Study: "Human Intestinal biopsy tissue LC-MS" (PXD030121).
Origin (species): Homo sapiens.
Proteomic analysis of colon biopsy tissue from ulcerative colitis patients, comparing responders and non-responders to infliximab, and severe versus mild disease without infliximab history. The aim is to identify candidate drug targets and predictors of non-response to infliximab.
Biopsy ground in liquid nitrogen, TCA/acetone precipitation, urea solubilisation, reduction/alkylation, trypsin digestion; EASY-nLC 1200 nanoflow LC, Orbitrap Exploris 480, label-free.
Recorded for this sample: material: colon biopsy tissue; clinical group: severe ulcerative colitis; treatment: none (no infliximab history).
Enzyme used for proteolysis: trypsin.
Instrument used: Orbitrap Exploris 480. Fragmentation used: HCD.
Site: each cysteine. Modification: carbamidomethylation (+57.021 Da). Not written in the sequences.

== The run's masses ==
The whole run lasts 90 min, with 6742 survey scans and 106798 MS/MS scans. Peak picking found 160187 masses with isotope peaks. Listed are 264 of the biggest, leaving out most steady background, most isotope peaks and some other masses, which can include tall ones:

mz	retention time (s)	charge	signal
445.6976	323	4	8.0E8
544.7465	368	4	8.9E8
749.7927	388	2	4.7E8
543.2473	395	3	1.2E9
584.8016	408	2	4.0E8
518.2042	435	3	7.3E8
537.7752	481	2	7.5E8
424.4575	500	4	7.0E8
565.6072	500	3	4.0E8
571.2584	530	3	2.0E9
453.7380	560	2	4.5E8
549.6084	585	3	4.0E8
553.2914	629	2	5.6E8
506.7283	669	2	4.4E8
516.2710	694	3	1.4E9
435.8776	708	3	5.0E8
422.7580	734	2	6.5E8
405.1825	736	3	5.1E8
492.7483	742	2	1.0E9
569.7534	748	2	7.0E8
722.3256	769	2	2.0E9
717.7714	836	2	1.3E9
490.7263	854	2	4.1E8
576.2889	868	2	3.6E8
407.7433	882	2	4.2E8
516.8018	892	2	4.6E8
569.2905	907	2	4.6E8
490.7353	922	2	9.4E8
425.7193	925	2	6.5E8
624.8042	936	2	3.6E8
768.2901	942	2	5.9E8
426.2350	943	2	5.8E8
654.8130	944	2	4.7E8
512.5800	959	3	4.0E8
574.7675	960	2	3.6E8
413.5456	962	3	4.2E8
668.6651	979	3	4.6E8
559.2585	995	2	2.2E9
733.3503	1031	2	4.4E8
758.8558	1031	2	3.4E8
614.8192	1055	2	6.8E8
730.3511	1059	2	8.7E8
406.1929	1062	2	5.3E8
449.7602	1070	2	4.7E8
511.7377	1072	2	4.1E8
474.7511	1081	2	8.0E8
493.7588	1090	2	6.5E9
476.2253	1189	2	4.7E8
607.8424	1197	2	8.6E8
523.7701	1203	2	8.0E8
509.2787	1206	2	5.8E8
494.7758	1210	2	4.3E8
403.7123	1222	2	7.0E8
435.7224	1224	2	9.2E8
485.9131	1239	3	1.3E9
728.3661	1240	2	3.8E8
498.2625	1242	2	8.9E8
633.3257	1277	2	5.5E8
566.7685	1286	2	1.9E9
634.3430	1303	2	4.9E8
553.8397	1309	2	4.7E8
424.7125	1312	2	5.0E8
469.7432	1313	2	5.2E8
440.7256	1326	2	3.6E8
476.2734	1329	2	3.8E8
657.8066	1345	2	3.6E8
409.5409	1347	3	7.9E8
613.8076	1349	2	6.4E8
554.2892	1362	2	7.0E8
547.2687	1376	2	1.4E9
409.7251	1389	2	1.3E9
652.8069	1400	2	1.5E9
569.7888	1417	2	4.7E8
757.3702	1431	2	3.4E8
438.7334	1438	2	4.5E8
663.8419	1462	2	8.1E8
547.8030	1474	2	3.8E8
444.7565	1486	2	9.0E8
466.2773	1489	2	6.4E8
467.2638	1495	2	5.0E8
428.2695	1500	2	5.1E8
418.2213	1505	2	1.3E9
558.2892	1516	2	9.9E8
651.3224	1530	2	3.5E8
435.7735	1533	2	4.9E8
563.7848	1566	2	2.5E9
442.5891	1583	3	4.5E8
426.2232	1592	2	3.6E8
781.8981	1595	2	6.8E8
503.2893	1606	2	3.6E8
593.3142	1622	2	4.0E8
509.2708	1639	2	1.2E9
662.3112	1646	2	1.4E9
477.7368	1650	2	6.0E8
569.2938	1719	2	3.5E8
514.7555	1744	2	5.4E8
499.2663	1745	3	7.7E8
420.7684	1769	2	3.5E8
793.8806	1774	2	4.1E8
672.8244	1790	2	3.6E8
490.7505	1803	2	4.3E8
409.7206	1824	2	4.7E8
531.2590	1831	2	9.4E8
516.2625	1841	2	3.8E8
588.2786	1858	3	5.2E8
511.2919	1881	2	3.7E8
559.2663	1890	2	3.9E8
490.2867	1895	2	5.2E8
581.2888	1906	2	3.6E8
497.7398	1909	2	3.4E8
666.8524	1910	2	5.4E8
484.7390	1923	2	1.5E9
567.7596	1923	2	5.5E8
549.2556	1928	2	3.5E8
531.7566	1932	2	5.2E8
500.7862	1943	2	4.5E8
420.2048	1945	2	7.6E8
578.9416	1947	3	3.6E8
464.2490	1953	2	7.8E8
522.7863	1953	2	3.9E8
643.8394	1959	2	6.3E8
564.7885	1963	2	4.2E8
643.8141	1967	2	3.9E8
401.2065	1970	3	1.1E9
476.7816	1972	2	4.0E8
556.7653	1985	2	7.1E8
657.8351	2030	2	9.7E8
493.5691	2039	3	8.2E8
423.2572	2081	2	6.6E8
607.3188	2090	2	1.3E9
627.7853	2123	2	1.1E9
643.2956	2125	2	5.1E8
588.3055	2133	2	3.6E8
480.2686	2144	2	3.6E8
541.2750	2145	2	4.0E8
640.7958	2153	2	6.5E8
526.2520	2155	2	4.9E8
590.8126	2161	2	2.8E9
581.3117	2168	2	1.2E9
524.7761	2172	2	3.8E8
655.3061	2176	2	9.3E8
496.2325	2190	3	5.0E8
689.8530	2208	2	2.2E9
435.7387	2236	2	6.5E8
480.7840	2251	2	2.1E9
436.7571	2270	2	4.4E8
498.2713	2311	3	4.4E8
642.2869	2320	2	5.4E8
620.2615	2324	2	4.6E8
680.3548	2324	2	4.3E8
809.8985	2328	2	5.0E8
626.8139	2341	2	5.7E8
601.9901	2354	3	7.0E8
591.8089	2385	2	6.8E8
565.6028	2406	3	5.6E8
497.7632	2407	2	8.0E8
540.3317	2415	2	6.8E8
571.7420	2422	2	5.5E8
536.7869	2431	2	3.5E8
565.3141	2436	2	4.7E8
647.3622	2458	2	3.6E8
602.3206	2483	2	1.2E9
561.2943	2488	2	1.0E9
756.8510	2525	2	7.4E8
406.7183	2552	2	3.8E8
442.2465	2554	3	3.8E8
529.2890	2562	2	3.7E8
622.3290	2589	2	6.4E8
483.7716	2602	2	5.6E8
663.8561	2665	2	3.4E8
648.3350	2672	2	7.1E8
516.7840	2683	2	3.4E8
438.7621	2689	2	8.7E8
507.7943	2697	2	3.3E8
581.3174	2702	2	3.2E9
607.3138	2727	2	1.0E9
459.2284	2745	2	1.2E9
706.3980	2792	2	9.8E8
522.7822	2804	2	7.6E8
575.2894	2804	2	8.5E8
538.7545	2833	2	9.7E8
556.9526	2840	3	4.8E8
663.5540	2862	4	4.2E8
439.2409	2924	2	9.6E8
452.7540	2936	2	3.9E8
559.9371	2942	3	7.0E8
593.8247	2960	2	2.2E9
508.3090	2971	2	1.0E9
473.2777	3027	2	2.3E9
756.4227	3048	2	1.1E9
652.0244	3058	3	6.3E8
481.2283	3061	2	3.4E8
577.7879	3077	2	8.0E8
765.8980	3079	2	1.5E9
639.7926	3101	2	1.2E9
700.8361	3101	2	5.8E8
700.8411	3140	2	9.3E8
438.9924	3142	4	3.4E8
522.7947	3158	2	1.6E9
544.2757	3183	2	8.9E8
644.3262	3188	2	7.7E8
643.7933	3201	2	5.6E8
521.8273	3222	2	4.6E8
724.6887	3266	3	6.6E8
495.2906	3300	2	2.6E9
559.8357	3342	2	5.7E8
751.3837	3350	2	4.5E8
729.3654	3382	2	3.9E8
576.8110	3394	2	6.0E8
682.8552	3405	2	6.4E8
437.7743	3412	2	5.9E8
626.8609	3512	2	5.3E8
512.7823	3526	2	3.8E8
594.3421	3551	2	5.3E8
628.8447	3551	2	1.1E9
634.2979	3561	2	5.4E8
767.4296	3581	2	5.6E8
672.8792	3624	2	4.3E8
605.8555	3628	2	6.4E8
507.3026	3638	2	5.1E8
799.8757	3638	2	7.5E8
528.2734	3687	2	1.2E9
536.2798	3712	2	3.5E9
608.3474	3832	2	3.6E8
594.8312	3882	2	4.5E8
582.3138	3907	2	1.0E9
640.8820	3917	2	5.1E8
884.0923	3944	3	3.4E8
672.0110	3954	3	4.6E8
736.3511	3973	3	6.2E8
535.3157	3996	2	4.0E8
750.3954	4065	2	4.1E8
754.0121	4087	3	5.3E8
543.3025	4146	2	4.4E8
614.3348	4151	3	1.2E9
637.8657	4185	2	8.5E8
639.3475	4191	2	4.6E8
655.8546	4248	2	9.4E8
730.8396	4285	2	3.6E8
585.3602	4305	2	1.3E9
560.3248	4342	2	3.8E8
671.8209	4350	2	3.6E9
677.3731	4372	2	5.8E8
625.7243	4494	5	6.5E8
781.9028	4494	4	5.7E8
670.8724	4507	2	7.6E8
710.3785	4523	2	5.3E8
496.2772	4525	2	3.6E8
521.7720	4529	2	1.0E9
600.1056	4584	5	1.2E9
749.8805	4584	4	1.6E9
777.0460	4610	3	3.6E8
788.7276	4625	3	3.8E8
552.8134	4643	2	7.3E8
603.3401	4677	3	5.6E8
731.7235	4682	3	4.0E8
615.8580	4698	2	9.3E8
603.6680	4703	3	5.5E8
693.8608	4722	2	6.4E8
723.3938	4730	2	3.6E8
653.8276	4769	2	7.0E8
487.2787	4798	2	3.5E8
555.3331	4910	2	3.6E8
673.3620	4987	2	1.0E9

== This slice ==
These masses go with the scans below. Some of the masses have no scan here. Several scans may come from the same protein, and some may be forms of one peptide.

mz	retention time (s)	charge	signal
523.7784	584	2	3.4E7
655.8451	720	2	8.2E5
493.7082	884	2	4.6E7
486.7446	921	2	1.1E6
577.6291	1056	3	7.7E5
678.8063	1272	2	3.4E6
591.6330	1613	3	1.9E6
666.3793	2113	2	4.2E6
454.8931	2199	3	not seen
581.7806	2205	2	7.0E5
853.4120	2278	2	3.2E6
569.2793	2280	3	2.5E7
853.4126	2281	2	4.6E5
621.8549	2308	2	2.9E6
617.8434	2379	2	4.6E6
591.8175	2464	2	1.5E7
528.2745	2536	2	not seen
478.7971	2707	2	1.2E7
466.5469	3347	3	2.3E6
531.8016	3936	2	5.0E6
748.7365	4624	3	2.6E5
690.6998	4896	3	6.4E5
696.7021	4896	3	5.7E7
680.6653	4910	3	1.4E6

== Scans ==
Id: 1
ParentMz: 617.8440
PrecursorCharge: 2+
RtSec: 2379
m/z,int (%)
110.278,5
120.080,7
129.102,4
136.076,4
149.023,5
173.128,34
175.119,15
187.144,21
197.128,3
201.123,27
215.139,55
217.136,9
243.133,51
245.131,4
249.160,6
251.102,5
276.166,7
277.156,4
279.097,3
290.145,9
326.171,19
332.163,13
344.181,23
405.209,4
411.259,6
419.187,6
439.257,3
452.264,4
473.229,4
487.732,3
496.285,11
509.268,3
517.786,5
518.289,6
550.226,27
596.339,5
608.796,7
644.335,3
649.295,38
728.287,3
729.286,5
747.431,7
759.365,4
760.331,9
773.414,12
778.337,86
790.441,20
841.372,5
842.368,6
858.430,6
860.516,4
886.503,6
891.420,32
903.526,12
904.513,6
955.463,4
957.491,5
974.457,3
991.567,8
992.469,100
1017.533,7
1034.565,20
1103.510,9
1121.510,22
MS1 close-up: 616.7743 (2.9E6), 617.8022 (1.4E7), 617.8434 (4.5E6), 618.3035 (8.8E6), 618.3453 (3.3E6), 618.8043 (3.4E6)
Proposed peptide: TVMIK(carb)TIETR (about even)
From: Desmin (DES, P17661), if the peptide is right
Peak annotations:
* 175.119 = y1
* 276.166 = y2
* 405.209 = y3
* 518.289 = y4
* 790.441 = y6
* 903.526 = y7
* 452.264 = y7^2
* 1034.565 = y8
* 517.786 = y8^2
* 201.123 = b2
* 332.163 = b3
* 773.414 = y6-NH3
* 886.503 = y7-NH3
* 1017.533 = y8-NH3
* 509.268 = y8-NH3^2
* 173.128 = a2
* 326.171 = internal TIE-H2O
* 344.181 = internal TIE

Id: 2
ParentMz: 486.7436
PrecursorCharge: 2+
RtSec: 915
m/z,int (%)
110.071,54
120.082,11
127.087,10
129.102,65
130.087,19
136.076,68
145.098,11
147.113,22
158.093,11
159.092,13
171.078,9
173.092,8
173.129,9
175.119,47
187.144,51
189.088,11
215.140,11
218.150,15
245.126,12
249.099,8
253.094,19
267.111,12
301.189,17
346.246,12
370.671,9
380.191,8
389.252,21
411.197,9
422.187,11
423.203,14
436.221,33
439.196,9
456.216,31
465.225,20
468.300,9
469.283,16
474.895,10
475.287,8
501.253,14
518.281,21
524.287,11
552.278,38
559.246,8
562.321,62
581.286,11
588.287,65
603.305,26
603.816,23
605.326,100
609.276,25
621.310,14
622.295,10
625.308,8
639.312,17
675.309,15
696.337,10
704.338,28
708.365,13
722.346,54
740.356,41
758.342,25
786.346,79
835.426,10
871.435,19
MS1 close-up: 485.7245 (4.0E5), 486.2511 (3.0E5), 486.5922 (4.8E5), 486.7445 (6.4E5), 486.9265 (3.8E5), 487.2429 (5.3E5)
Proposed peptide: TIT(-h2o)SSYYR (highly likely)
From: Ras-related protein Rab-1B (RAB1B, Q9H0U4) (or a close relative)
Peak annotations:
* 175.119 = y1
* 501.253 = y3
* 588.287 = y4
* 675.309 = y5
* 758.342 = y6
* 871.435 = y7
* 436.221 = y7^2
* 215.140 = b2
* 158.093 = y1-NH3
* 370.671 = y6-H2O^2
* 187.144 = a2
* 136.076 = Y immonium

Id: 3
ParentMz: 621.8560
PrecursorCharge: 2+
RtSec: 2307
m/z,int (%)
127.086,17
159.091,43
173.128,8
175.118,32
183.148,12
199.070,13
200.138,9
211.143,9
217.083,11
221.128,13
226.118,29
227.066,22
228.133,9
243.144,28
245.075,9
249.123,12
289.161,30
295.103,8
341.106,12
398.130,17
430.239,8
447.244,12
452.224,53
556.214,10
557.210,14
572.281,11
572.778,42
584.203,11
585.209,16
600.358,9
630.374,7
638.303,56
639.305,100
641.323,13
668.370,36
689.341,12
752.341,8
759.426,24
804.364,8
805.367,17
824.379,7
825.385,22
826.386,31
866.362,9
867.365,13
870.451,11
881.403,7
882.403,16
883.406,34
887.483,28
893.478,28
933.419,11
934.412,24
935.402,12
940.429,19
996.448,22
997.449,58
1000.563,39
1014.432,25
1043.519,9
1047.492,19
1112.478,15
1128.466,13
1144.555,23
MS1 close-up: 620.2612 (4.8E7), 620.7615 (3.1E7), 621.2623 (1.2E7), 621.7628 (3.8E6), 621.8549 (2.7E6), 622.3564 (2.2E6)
Proposed peptide: AK(carb)LQEEIQLK (about even)
From: Desmin (DES, P17661), if the peptide is right
Peak annotations:
* 630.374 = y5
* 759.426 = y6
* 887.483 = y7
* 1000.563 = y8
* 243.144 = b2
* 870.451 = y7-NH3
* 226.118 = b2-NH3

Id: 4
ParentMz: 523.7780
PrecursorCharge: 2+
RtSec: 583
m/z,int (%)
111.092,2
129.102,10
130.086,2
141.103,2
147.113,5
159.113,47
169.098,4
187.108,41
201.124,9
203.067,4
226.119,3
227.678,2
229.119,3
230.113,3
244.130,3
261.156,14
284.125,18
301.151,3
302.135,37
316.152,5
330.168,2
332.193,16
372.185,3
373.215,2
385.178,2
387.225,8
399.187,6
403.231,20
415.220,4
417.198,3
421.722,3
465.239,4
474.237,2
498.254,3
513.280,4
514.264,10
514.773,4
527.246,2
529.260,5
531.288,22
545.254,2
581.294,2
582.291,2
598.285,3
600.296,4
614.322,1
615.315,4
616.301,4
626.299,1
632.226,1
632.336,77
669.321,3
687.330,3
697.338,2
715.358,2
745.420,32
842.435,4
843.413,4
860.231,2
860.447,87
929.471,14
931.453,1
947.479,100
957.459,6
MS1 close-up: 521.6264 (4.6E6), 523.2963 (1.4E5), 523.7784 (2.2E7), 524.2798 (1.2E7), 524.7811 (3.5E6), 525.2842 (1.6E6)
Proposed peptide: VSDLTQAANK (almost certain)
From: Desmin (DES, P17661)
Peak annotations:
* 147.113 = y1
* 261.156 = y2
* 332.193 = y3
* 403.231 = y4
* 531.288 = y5
* 632.336 = y6
* 745.420 = y7
* 373.215 = y7^2
* 860.447 = y8
* 947.479 = y9
* 187.108 = b2
* 302.135 = b3
* 415.220 = b4
* 715.358 = b7
* 129.102 = y1-H2O
* 130.086 = y1-NH3
* 244.130 = y2-NH3
* 514.264 = y5-NH3
* 614.322 = y6-H2O
* 615.315 = y6-NH3
* 842.435 = y8-H2O
* 843.413 = y8-NH3
* 421.722 = y8-H2O^2
* 929.471 = y9-H2O
* 465.239 = y9-H2O^2
* 169.098 = b2-H2O
* 284.125 = b3-H2O
* 498.254 = b5-H2O
* 159.113 = a2
* 387.225 = a4
* 514.773 = parent-H2O^2
* 201.124 = internal DL-CO
* 203.067 = internal SD
* 229.119 = internal DL
* 230.113 = internal TQ
* 301.151 = internal TQA
* 316.152 = internal SDL
* 330.168 = internal DLT
* 372.185 = internal TQAA
* 417.198 = internal SDLT

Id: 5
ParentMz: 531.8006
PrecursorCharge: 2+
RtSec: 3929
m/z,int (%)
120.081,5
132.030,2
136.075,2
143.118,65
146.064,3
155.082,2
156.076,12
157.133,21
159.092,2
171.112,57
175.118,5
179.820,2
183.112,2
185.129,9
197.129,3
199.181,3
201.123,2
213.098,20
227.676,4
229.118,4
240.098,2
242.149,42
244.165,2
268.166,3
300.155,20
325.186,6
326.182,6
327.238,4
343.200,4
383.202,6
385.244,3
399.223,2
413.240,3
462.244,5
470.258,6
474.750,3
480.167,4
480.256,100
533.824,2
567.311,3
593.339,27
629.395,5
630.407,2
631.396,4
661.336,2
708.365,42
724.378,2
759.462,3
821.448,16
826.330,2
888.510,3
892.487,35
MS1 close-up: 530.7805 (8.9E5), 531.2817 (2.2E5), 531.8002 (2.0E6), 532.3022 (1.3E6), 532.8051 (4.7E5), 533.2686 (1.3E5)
Proposed peptide: AVAIDLPGLGH (almost certain)
From: Putative protein-lysine deacylase ABHD14B (ABHD14B, Q96IU4)
Peak annotations:
* 156.076 = y1
* 213.098 = y2
* 326.182 = y3
* 383.202 = y4
* 480.256 = y5
* 593.339 = y6
* 708.365 = y7
* 821.448 = y8
* 892.487 = y9
* 171.112 = b2
* 242.149 = b3
* 470.258 = b5
* 143.118 = a2
* 155.082 = internal PG
* 157.133 = internal AI-CO
* 185.129 = internal AI
* 201.123 = internal ID-CO
* 229.118 = internal ID
* 268.166 = internal LPG
* 300.155 = internal AID
* 325.186 = internal PGLG
* 399.223 = internal VAID
* 413.240 = internal AIDL

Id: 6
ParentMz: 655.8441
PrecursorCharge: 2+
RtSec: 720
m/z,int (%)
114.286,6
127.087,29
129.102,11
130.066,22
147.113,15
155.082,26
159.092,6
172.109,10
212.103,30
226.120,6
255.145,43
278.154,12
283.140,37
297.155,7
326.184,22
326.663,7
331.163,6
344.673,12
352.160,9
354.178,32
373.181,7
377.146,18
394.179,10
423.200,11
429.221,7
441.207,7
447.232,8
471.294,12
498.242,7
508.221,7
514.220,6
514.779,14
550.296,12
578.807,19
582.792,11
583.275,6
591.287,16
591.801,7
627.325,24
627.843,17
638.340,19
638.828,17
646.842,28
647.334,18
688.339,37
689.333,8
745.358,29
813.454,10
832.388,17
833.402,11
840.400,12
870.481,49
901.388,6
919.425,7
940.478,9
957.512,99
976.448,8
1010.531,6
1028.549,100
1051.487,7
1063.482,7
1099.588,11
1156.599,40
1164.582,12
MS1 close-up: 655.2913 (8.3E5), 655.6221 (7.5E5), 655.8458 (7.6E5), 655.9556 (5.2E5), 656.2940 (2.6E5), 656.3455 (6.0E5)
Proposed peptide: GPGAASGGERPNLK (almost certain)
From: Ras-related protein Rab-1B (RAB1B, Q9H0U4) (or a close relative)
Peak annotations:
* 147.113 = y1
* 471.294 = y4
* 813.454 = y7
* 870.481 = y8
* 957.512 = y9
* 1028.549 = y10
* 514.779 = y10^2
* 1099.588 = y11
* 550.296 = y11^2
* 1156.599 = y12
* 578.807 = y12^2
* 155.082 = b2
* 212.103 = b3
* 283.140 = b4
* 354.178 = b5
* 441.207 = b6
* 840.400 = b10
* 1051.487 = b12
* 1164.582 = b13
* 582.792 = b13^2
* 129.102 = y1-H2O
* 940.478 = y9-NH3
* 1010.531 = y10-H2O
* 423.200 = b6-H2O
* 127.087 = a2
* 255.145 = a4
* 326.184 = a5
* 646.842 = parent-H2O^2
* 647.334 = parent-NH3^2
* 226.120 = internal PGA
* 297.155 = internal PGAA

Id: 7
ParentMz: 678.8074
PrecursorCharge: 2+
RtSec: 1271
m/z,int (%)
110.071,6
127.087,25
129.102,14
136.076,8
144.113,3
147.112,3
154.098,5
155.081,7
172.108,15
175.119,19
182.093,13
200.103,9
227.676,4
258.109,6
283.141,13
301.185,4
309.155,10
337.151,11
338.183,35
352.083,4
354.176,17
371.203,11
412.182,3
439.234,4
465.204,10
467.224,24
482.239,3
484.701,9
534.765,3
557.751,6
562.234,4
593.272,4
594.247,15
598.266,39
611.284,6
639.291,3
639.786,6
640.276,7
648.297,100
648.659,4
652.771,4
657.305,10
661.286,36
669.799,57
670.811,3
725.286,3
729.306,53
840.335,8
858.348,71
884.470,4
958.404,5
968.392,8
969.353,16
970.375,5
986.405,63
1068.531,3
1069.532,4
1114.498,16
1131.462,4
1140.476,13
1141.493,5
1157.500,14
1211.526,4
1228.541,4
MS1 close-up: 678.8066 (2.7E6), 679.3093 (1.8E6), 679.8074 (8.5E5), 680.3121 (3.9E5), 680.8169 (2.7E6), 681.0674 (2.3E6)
Proposed peptide: QAK(carb)QEMMEYR (highly likely)
From: Desmin (DES, P17661)
Peak annotations:
* 175.119 = y1
* 338.183 = y2
* 467.224 = y3
* 598.266 = y4
* 729.306 = y5
* 858.348 = y6
* 986.405 = y7
* 1157.500 = y8
* 1228.541 = y9
* 200.103 = b2
* 371.203 = b3
* 840.335 = y6-H2O
* 968.392 = y7-H2O
* 484.701 = y7-H2O^2
* 1140.476 = y8-NH3
* 1211.526 = y9-NH3
* 182.093 = b2-H2O
* 354.176 = b3-NH3
* 482.239 = b4-NH3
* 611.284 = b5-NH3
* 172.108 = a2
* 669.799 = parent-H2O^2
* 258.109 = internal QE
* 136.076 = Y immonium

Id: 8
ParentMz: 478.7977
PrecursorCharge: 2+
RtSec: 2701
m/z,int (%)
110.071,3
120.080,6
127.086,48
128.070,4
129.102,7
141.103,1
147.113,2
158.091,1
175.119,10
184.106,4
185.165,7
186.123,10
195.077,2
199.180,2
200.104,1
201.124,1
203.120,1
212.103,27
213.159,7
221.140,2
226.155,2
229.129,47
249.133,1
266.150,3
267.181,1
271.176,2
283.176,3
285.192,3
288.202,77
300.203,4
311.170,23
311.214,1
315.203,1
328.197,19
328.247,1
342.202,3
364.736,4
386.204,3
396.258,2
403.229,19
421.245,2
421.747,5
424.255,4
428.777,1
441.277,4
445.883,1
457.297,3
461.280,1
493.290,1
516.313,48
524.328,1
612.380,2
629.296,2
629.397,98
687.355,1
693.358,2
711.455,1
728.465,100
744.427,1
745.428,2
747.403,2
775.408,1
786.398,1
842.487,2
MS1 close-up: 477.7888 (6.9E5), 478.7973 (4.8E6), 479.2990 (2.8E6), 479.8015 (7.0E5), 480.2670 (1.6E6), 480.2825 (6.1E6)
Proposed peptide: GK(carb)VLIDIR (highly likely)
From: Activated RNA polymerase II transcriptional coactivator p15 (SUB1, P53999)
Peak annotations:
* 175.119 = y1
* 288.202 = y2
* 403.229 = y3
* 516.313 = y4
* 629.397 = y5
* 315.203 = y5^2
* 728.465 = y6
* 364.736 = y6^2
* 229.129 = b2
* 328.197 = b3
* 441.277 = b4
* 158.091 = y1-NH3
* 271.176 = y2-NH3
* 386.204 = y3-NH3
* 212.103 = b2-NH3
* 311.170 = b3-NH3
* 424.255 = b4-NH3
* 300.203 = a3
* 185.165 = internal VL-CO
* 213.159 = internal VL
* 342.202 = internal LID

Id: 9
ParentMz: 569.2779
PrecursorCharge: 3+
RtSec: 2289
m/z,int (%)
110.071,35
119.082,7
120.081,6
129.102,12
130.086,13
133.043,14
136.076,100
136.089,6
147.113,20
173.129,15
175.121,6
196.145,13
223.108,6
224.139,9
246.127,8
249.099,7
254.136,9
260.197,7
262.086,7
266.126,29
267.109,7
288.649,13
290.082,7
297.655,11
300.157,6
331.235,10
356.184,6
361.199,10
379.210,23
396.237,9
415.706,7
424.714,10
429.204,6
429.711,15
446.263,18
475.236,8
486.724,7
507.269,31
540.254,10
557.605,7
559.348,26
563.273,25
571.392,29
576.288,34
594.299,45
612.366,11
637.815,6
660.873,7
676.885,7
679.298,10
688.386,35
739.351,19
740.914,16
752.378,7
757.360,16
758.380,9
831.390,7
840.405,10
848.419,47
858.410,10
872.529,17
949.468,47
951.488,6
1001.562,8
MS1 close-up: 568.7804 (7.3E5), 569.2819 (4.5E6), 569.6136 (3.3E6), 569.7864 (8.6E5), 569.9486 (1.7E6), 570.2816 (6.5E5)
Proposed peptide: HQIQSYTCEIDALK (almost certain)
From: Desmin (DES, P17661)
Peak annotations:
* 147.113 = y1
* 260.197 = y2
* 331.235 = y3
* 446.263 = y4
* 559.348 = y5
* 688.386 = y6
* 848.419 = y7
* 424.714 = y7^2
* 949.468 = y8
* 475.236 = y8^2
* 266.126 = b2
* 379.210 = b3
* 507.269 = b4
* 254.136 = b4^2
* 594.299 = b5
* 297.655 = b5^2
* 757.360 = b6
* 858.410 = b7
* 429.711 = b7^2
* 129.102 = y1-H2O
* 130.086 = y1-NH3
* 831.390 = y7-NH3
* 415.706 = y7-H2O^2
* 249.099 = b2-NH3
* 361.199 = b3-H2O
* 576.288 = b5-H2O
* 288.649 = b5-H2O^2
* 739.351 = b6-H2O
* 840.405 = b7-H2O
* 679.298 = b11-H2O^2
* 563.273 = parent-H2O^3
* 262.086 = internal TC
* 290.082 = internal CE
* 300.157 = internal IDA
* 110.071 = H immonium
* 133.043 = C(cam) immonium
* 136.076 = Y immonium

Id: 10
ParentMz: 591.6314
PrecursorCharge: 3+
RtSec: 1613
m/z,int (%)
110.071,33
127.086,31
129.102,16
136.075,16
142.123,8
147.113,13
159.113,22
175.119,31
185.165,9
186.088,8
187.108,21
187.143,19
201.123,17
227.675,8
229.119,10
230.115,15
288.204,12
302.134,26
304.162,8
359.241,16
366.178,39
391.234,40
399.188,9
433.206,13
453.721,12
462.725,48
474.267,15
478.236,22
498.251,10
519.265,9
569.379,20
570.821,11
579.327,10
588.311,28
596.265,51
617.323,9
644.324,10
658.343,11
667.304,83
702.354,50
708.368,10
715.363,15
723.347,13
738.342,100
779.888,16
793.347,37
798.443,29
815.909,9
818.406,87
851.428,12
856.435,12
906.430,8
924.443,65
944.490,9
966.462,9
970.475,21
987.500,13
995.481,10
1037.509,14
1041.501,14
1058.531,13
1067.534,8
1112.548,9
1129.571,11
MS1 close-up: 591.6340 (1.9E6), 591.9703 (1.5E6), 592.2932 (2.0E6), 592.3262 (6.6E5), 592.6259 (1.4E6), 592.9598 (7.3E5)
Relative to scan 4, this peptide measures about 726.33 Da heavier. The peaks in common include scan 4's b2, b3 and b7. Shifted by that mass: scan 4's y2 to 987.500 (y8 here), y3 to 1058.531 (y9 here), y4 to 1129.571 (y10 here).
Proposed peptide: VSDLTQAANK(carb)NNDALR (highly likely)
From: Desmin (DES, P17661)
Peak annotations:
* 175.119 = y1
* 288.204 = y2
* 359.241 = y3
* 474.267 = y4
* 588.311 = y5
* 702.354 = y6
* 987.500 = y8
* 1058.531 = y9
* 1129.571 = y10
* 187.108 = b2
* 302.134 = b3
* 644.324 = b6
* 715.363 = b7
* 856.435 = y7-NH3
* 970.475 = y8-NH3
* 1041.501 = y9-NH3
* 1112.548 = y10-NH3
* 159.113 = a2

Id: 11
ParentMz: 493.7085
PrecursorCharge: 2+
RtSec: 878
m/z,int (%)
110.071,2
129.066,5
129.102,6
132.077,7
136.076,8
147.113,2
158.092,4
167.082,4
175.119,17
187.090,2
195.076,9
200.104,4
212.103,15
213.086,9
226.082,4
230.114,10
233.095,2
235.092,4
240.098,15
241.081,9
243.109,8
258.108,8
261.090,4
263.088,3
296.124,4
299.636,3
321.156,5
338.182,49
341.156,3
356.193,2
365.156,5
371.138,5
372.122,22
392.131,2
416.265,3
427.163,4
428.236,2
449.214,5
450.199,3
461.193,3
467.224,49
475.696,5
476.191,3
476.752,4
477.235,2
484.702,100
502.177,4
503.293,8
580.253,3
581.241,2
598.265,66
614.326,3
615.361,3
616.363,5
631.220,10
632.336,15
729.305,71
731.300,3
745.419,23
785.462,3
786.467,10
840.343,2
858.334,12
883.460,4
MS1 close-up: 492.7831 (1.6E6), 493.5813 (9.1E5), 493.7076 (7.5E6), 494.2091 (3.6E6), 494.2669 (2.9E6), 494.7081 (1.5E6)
Against scan 7, this peptide measures about 370.20 Da lighter. Shared peaks include that scan's y1, y2, y3, y4 and y5.
Proposed peptide: QEMMEYR (almost certain)
From: Desmin (DES, P17661)
Peak annotations:
* 175.119 = y1
* 338.182 = y2
* 467.224 = y3
* 598.265 = y4
* 299.636 = y4^2
* 729.305 = y5
* 365.156 = y5^2
* 258.108 = b2
* 158.092 = y1-NH3
* 321.156 = y2-NH3
* 449.214 = y3-H2O
* 450.199 = y3-NH3
* 580.253 = y4-H2O
* 581.241 = y4-NH3
* 840.343 = y6-H2O
* 240.098 = b2-H2O
* 241.081 = b2-NH3
* 371.138 = b3-H2O
* 372.122 = b3-NH3
* 502.177 = b4-H2O
* 631.220 = b5-H2O
* 230.114 = a2
* 484.702 = parent-H2O^2
* 233.095 = internal EM-CO
* 235.092 = internal MM-CO
* 261.090 = internal EM
* 263.088 = internal MM
* 392.131 = internal EMM
* 136.076 = Y immonium

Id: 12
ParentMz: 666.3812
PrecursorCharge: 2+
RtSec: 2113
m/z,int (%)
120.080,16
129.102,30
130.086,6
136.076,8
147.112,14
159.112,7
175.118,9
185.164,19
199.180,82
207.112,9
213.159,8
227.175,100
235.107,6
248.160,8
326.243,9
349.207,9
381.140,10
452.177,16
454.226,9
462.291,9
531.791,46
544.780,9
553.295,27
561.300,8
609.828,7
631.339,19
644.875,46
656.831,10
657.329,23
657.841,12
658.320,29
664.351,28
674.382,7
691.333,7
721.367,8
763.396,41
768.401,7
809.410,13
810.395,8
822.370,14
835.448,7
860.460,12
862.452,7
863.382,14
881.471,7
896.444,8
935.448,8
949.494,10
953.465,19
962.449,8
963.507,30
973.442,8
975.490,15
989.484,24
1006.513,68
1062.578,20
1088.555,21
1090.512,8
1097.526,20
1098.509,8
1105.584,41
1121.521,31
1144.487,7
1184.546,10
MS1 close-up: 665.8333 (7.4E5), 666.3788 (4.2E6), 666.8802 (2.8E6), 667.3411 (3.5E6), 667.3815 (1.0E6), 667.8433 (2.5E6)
Proposed peptide: LLVGNK(carb)SDLTTK (highly likely)
From: Ras-related protein Rab-1B (RAB1B, Q9H0U4) (or a close relative)
Peak annotations:
* 147.112 = y1
* 248.160 = y2
* 349.207 = y3
* 462.291 = y4
* 664.351 = y6
* 835.448 = y7
* 949.494 = y8
* 1006.513 = y9
* 1105.584 = y10
* 553.295 = y10^2
* 227.175 = b2
* 326.243 = b3
* 129.102 = y1-H2O
* 130.086 = y1-NH3
* 989.484 = y9-NH3
* 1088.555 = y10-NH3
* 544.780 = y10-NH3^2
* 199.180 = a2
* 185.164 = internal LV-CO
* 213.159 = internal LV

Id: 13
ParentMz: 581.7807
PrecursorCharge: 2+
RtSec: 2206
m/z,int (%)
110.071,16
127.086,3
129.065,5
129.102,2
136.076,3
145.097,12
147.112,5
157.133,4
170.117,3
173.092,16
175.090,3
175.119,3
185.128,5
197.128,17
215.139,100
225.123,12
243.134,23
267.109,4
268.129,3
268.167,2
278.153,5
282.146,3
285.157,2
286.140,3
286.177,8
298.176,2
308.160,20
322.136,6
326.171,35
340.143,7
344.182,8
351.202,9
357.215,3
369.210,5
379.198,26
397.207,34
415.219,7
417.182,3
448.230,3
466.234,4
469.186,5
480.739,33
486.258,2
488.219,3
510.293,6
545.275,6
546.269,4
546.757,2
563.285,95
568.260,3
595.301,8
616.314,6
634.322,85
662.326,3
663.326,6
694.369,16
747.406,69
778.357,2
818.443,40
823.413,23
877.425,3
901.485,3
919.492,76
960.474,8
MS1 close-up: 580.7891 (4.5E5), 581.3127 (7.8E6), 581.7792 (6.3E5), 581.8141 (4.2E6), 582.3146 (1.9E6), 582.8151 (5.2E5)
Proposed peptide: AMHEVFLCR (highly likely)
From: Sorting nexin-6 (SNX6, Q9UNH7)
Peak annotations:
* 175.119 = y1
* 448.230 = y3
* 595.301 = y4
* 694.369 = y5
* 823.413 = y6
* 960.474 = y7
* 480.739 = y7^2
* 340.143 = b3
* 469.186 = b4
* 568.260 = b5
* 322.136 = b3-H2O
* 175.090 = a2
* 110.071 = H immonium

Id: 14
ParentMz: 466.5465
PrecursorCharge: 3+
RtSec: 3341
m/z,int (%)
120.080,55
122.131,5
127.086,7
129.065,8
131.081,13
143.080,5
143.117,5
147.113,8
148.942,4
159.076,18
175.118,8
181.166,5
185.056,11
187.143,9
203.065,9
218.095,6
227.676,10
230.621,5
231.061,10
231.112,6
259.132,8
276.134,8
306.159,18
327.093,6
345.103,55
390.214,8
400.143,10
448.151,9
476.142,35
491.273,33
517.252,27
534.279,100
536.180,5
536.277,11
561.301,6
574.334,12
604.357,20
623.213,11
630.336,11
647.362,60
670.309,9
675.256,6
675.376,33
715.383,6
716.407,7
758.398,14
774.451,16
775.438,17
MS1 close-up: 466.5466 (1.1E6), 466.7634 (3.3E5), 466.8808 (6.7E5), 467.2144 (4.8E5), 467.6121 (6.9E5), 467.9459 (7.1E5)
Proposed peptide: DDNMFQIGK(carb)MR (highly likely)
From: Activated RNA polymerase II transcriptional coactivator p15 (SUB1, P53999)
Peak annotations:
* 175.118 = y1
* 306.159 = y2
* 534.279 = y4
* 647.362 = y5
* 231.061 = b2
* 345.103 = b3
* 476.142 = b4
* 623.213 = b5
* 230.621 = y3-NH3^2
* 517.252 = y4-NH3
* 259.132 = y4-NH3^2
* 630.336 = y5-NH3
* 758.398 = y6-NH3
* 327.093 = b3-H2O
* 203.065 = a2
* 448.151 = a4
* 276.134 = internal FQ
* 120.080 = F immonium

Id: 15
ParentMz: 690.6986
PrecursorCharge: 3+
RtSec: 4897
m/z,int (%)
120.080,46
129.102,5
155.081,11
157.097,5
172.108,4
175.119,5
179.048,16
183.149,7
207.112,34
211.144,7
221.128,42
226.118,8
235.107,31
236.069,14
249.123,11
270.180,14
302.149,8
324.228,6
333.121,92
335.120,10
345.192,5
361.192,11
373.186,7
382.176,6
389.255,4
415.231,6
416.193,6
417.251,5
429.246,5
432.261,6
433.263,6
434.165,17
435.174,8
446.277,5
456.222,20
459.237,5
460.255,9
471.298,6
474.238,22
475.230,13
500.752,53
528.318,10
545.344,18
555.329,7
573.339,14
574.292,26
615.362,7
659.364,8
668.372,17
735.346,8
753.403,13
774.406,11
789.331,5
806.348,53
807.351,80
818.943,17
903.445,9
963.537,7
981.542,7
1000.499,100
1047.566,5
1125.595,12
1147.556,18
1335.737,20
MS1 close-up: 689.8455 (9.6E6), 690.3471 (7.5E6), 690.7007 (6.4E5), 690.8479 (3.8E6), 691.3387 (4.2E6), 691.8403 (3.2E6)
Proposed peptide: TFGGAPGFPLGSPLS(-h2o)SPVFPR (less likely); TFGGAPGFPLGSPLSS(-h2o)PVFPR (less likely)
These differ only in where the modification sits.
From: Desmin (DES, P17661), if the peptide is right
Peak annotations under the best match:
* 175.119 = y1
* 615.362 = y5
* 981.542 = y9
* 1125.595 = y11
* 1335.737 = y13
* 668.372 = y13^2
* 818.943 = y16^2
* 249.123 = b2
* 735.346 = b8
* 753.403 = y7-H2O
* 963.537 = y9-H2O
* 659.364 = y13-H2O^2
* 416.193 = b5-H2O
* 221.128 = a2
* 226.118 = internal GAP
* 302.149 = internal PGF
* 373.186 = internal APGF
* 415.231 = internal GFPL
* 120.080 = F immonium

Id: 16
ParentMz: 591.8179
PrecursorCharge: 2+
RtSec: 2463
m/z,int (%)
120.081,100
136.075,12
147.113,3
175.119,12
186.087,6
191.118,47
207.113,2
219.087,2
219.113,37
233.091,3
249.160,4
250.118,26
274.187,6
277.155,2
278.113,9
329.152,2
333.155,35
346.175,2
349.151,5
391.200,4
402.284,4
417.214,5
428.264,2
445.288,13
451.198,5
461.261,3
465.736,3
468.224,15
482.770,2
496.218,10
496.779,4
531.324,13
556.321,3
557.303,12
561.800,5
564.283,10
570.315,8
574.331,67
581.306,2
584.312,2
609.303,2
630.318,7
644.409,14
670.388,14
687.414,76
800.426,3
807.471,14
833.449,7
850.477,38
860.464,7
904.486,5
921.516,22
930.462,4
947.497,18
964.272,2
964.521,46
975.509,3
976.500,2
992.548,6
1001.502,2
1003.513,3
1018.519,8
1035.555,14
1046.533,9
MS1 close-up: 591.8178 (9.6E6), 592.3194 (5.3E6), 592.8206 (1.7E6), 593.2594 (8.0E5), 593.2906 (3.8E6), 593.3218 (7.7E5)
Proposed peptide: FANYIEK(carb)VR (highly likely)
From: Desmin (DES, P17661)
Peak annotations:
* 175.119 = y1
* 274.187 = y2
* 445.288 = y3
* 574.331 = y4
* 687.414 = y5
* 850.477 = y6
* 964.521 = y7
* 1035.555 = y8
* 219.113 = b2
* 333.155 = b3
* 496.218 = b4
* 609.303 = b5
* 428.264 = y3-NH3
* 556.321 = y4-H2O
* 557.303 = y4-NH3
* 670.388 = y5-NH3
* 833.449 = y6-NH3
* 947.497 = y7-NH3
* 191.118 = a2
* 468.224 = a4
* 581.306 = a5
* 186.087 = internal AN
* 249.160 = internal YI-CO
* 250.118 = internal NY-CO
* 277.155 = internal YI
* 278.113 = internal NY
* 349.151 = internal ANY
* 391.200 = internal NYI
* 120.081 = F immonium
* 136.075 = Y immonium

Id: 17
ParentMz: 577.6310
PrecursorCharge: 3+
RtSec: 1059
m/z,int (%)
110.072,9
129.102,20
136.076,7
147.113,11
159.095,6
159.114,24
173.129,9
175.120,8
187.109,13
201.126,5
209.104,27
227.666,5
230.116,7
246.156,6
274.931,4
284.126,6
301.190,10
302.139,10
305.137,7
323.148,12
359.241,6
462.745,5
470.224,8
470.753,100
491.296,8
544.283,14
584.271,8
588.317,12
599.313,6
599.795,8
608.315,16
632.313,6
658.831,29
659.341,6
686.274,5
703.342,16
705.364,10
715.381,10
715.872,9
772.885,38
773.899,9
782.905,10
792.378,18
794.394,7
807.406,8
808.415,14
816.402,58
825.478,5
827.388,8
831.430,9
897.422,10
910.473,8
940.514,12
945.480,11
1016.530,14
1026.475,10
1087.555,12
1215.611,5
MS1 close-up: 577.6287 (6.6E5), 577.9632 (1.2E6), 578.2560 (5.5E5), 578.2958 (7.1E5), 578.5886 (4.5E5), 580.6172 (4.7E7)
Compared with scan 10, this peptide measures about 42.00 Da lighter. Shared peaks include that scan's b2, b3, y1, y3 and y5. Shifted by that mass: that scan's y8 to 945.480, y9 to 1016.530, y10 to 1087.555.
Proposed peptide: VSDLTQAANKN(deam)NDALR (highly likely)
From: Desmin (DES, P17661)
Peak annotations:
* 175.120 = y1
* 359.241 = y3
* 588.317 = y5
* 703.342 = y6
* 831.430 = y7
* 945.480 = y8
* 1016.530 = y9
* 1087.555 = y10
* 544.283 = y10^2
* 1215.611 = y11
* 608.315 = y11^2
* 658.831 = y12^2
* 715.381 = y13^2
* 772.885 = y14^2
* 816.402 = y15^2
* 187.109 = b2
* 302.139 = b3
* 599.313 = y11-H2O^2
* 599.795 = y11-NH3^2
* 807.406 = y15-H2O^2
* 284.126 = b3-H2O
* 159.114 = a2
* 230.116 = internal TQ

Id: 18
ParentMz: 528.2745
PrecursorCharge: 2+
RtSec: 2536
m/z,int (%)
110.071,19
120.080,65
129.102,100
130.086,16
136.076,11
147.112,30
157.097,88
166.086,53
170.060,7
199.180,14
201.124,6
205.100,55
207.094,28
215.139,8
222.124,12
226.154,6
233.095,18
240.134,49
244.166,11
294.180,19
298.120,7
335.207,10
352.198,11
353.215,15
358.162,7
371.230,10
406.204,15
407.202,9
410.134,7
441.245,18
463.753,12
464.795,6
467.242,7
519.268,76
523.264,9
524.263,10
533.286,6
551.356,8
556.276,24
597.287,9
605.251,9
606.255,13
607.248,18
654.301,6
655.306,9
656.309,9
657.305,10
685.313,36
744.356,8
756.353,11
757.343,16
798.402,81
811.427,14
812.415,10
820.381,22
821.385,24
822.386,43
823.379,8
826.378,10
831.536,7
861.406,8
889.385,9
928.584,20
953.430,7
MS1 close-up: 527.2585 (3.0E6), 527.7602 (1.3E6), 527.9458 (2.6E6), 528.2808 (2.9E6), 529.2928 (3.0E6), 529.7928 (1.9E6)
Proposed peptide: EKLEDFFK (almost certain)
From: Sorting nexin-6 (SNX6, Q9UNH7)
Peak annotations:
* 147.112 = y1
* 294.180 = y2
* 441.245 = y3
* 556.276 = y4
* 685.313 = y5
* 798.402 = y6
* 463.753 = y7^2
* 371.230 = b3
* 129.102 = y1-H2O
* 130.086 = y1-NH3
* 240.134 = b2-H2O
* 353.215 = b3-H2O
* 597.287 = b5-H2O
* 744.356 = b6-H2O
* 519.268 = parent-H2O^2
* 358.162 = internal LED
* 120.080 = F immonium

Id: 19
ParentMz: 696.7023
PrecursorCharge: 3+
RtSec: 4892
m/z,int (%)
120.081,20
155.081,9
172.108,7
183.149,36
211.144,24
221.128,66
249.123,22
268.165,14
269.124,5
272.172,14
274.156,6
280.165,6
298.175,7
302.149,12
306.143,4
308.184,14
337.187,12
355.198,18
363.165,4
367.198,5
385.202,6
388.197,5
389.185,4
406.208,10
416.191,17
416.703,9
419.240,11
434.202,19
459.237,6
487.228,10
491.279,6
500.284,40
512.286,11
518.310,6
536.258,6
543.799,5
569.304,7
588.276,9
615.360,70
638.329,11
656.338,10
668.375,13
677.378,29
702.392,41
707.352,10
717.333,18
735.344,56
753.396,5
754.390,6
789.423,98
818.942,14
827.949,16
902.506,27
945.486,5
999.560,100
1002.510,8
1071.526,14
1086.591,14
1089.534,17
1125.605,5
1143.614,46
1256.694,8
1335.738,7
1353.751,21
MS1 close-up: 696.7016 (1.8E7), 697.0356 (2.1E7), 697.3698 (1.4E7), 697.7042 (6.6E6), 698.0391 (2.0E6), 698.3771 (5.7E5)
Proposed peptide: TFGGAPGFPLGSPLSSPVFPR (almost certain)
From: Desmin (DES, P17661)
Peak annotations:
* 272.172 = y2
* 419.240 = y3
* 518.310 = y4
* 615.360 = y5
* 308.184 = y5^2
* 702.392 = y6
* 789.423 = y7
* 902.506 = y8
* 999.560 = y9
* 500.284 = y9^2
* 1086.591 = y10
* 543.799 = y10^2
* 1143.614 = y11
* 1256.694 = y12
* 1353.751 = y13
* 677.378 = y13^2
* 827.949 = y16^2
* 249.123 = b2
* 306.143 = b3
* 363.165 = b4
* 434.202 = b5
* 588.276 = b7
* 735.344 = b8
* 945.486 = b10
* 1002.510 = b11
* 1089.534 = b12
* 491.279 = y9-H2O^2
* 1125.605 = y11-H2O
* 1335.738 = y13-H2O
* 668.375 = y13-H2O^2
* 818.942 = y16-H2O^2
* 416.191 = b5-H2O
* 717.333 = b8-H2O
* 1071.526 = b12-H2O
* 221.128 = a2
* 406.208 = a5
* 707.352 = a8
* 155.081 = internal PG
* 183.149 = internal PL-CO
* 211.144 = internal PL
* 268.165 = internal PLG
* 280.165 = internal SPL-H2O
* 298.175 = internal SPL
* 302.149 = internal PGF
* 355.198 = internal PLGS
* 512.286 = internal PGFPL
* 569.304 = internal PGFPLG
* 120.081 = F immonium

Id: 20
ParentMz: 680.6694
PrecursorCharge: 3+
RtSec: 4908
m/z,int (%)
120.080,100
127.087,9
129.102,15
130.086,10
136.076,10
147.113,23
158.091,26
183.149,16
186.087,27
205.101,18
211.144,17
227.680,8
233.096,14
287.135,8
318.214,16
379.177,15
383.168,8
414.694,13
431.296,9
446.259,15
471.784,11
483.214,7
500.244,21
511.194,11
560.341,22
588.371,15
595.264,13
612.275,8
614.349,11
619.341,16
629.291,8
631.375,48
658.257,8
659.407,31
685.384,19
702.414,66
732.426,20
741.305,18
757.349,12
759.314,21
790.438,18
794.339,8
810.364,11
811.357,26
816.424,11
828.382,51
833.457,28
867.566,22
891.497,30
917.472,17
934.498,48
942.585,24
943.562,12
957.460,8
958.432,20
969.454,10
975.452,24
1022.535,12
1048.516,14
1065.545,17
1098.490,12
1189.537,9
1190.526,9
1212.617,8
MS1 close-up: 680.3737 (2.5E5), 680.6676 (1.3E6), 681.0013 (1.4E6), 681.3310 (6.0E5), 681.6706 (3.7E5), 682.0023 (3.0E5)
Proposed peptide: NATNVEQAFMTMAAEIK(carb)K (highly likely)
From: Ras-related protein Rab-1B (RAB1B, Q9H0U4) (or a close relative)
Peak annotations:
* 147.113 = y1
* 318.214 = y2
* 431.296 = y3
* 560.341 = y4
* 631.375 = y5
* 702.414 = y6
* 833.457 = y7
* 934.498 = y8
* 1065.545 = y9
* 1212.617 = y10
* 186.087 = b2
* 287.135 = b3
* 500.244 = b5
* 629.291 = b6
* 757.349 = b7
* 828.382 = b8
* 975.452 = b9
* 129.102 = y1-H2O
* 130.086 = y1-NH3
* 614.349 = y5-NH3
* 685.384 = y6-NH3
* 816.424 = y7-NH3
* 917.472 = y8-NH3
* 1048.516 = y9-NH3
* 383.168 = b4-H2O
* 483.214 = b5-NH3
* 810.364 = b8-H2O
* 811.357 = b8-NH3
* 958.432 = b9-NH3
* 1189.537 = b11-H2O
* 1190.526 = b11-NH3
* 158.091 = a2
* 205.101 = internal MT-CO
* 233.096 = internal MT
* 120.080 = F immonium

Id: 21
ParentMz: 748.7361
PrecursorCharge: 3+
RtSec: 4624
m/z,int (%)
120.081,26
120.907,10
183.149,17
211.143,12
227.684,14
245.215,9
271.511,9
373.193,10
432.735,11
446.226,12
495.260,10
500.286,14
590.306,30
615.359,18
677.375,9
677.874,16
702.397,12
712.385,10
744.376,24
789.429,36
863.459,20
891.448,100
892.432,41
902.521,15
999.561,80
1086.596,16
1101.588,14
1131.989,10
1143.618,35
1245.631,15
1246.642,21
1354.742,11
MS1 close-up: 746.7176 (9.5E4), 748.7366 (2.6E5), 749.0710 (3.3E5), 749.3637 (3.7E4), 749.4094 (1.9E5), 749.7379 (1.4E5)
Relative to scan 19, the neutral mass is about 156.10 Da heavier. Recurring here: scan 19's y6, y7, y8, y9, y9^2, y10, y11 and y13^2. Moved by the same mass: that scan's b5 to 590.306 (b6 here), b7 to 744.376 (b8 here), b8 to 891.448 (b9 here), b10 to 1101.588 (b11 here), b12 to 1245.631 (b13 here).
Proposed peptide: RTFGGAPGFPLGSPLSSPVFPR (almost certain)
From: Desmin (DES, P17661)
Peak annotations:
* 615.359 = y5
* 702.397 = y6
* 789.429 = y7
* 902.521 = y8
* 999.561 = y9
* 500.286 = y9^2
* 1086.596 = y10
* 1143.618 = y11
* 677.375 = y13^2
* 863.459 = y17^2
* 590.306 = b6
* 744.376 = b8
* 891.448 = b9
* 446.226 = b9^2
* 1101.588 = b11
* 1245.631 = b13
* 183.149 = internal PL-CO
* 211.143 = internal PL
* 120.081 = F immonium
* 1246.642 = b13 M+1

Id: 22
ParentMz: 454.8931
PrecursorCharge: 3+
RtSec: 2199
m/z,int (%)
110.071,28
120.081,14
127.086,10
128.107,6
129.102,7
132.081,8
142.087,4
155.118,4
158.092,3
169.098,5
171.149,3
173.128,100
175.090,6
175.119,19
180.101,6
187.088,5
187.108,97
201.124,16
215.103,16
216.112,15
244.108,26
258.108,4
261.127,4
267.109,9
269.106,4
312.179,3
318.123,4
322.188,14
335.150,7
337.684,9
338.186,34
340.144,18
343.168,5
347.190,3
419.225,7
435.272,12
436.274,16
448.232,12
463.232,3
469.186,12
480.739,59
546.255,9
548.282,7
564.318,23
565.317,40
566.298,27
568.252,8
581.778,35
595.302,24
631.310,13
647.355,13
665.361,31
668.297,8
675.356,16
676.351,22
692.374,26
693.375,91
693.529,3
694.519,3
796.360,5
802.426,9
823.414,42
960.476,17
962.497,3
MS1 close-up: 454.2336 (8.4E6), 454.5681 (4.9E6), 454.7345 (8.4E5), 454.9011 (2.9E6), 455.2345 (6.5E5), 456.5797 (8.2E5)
Against scan 13, this peptide measures about 200.11 Da heavier. Recurring here: scan 13's y1, y3, y4, y6, y7 and y7^2.
Proposed peptide: TVAMHEVFLCR (almost certain)
From: Sorting nexin-6 (SNX6, Q9UNH7)
Peak annotations:
* 175.119 = y1
* 335.150 = y2
* 448.232 = y3
* 595.302 = y4
* 823.414 = y6
* 960.476 = y7
* 480.739 = y7^2
* 546.255 = y8^2
* 581.778 = y9^2
* 631.310 = y10^2
* 201.124 = b2
* 158.092 = y1-NH3
* 318.123 = y2-NH3
* 173.128 = a2
* 340.144 = internal AMH
* 469.186 = internal AMHE
* 110.071 = H immonium
* 120.081 = F immonium

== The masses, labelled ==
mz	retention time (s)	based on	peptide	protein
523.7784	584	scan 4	VSDLTQAANK	DES
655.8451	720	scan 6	GPGAASGGERPNLK	RAB1B (or a close relative)
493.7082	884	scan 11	QEMMEYR	DES
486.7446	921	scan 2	TIT(-h2o)SSYYR	RAB1B (or a close relative)
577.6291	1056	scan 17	VSDLTQAANKN(deam)NDALR	DES
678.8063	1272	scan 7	QAK(carb)QEMMEYR	DES
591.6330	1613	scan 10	VSDLTQAANK(carb)NNDALR	DES
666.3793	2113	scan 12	LLVGNK(carb)SDLTTK	RAB1B (or a close relative)
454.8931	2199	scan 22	TVAMHEVFLCR	SNX6
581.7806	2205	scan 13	AMHEVFLCR	SNX6
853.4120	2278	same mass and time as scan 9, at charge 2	HQIQSYTCEIDALK	DES
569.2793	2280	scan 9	HQIQSYTCEIDALK	DES
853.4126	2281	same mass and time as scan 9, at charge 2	HQIQSYTCEIDALK	DES
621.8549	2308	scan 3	AK(carb)LQEEIQLK (only a guess)	DES, if the peptide is right
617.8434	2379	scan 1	TVMIK(carb)TIETR (only a guess)	DES, if the peptide is right
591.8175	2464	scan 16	FANYIEK(carb)VR	DES
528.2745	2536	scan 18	EKLEDFFK	SNX6
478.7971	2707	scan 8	GK(carb)VLIDIR	SUB1
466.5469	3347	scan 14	DDNMFQIGK(carb)MR	SUB1
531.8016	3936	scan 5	AVAIDLPGLGH	ABHD14B
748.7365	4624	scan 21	RTFGGAPGFPLGSPLSSPVFPR	DES
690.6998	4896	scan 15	TFGGAPGFPLGSPLS(-h2o)SPVFPR (only a guess)	DES, if the peptide is right
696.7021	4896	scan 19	TFGGAPGFPLGSPLSSPVFPR	DES
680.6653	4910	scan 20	NATNVEQAFMTMAAEIK(carb)K	RAB1B (or a close relative)

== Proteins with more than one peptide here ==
- Scans 2, 6, 12 and 20: 4 peptides of Ras-related protein Rab-1B (RAB1B, Q9H0U4). These scans cover residues 72-79, 117-128, 154-171 and 174-187 of its 201 residues. Each could also come from a close relative.
- Scans 4, 7, 9, 10, 11, 16, 17, 19 and 21: 8 peptides of Desmin (DES, P17661). These scans cover residues 16-37, 119-127 and 300-339 of its 470 residues. Scans 1, 3 and 15 may belong here too.
- Scans 8 and 14: 2 peptides of Activated RNA polymerase II transcriptional coactivator p15 (SUB1, P53999). These scans cover residues 60-70 and 79-86 of its 127 residues.
- Scans 13, 18 and 22: 3 peptides of Sorting nexin-6 (SNX6, Q9UNH7). These scans cover residues 140-150 and 182-189 of its 406 residues.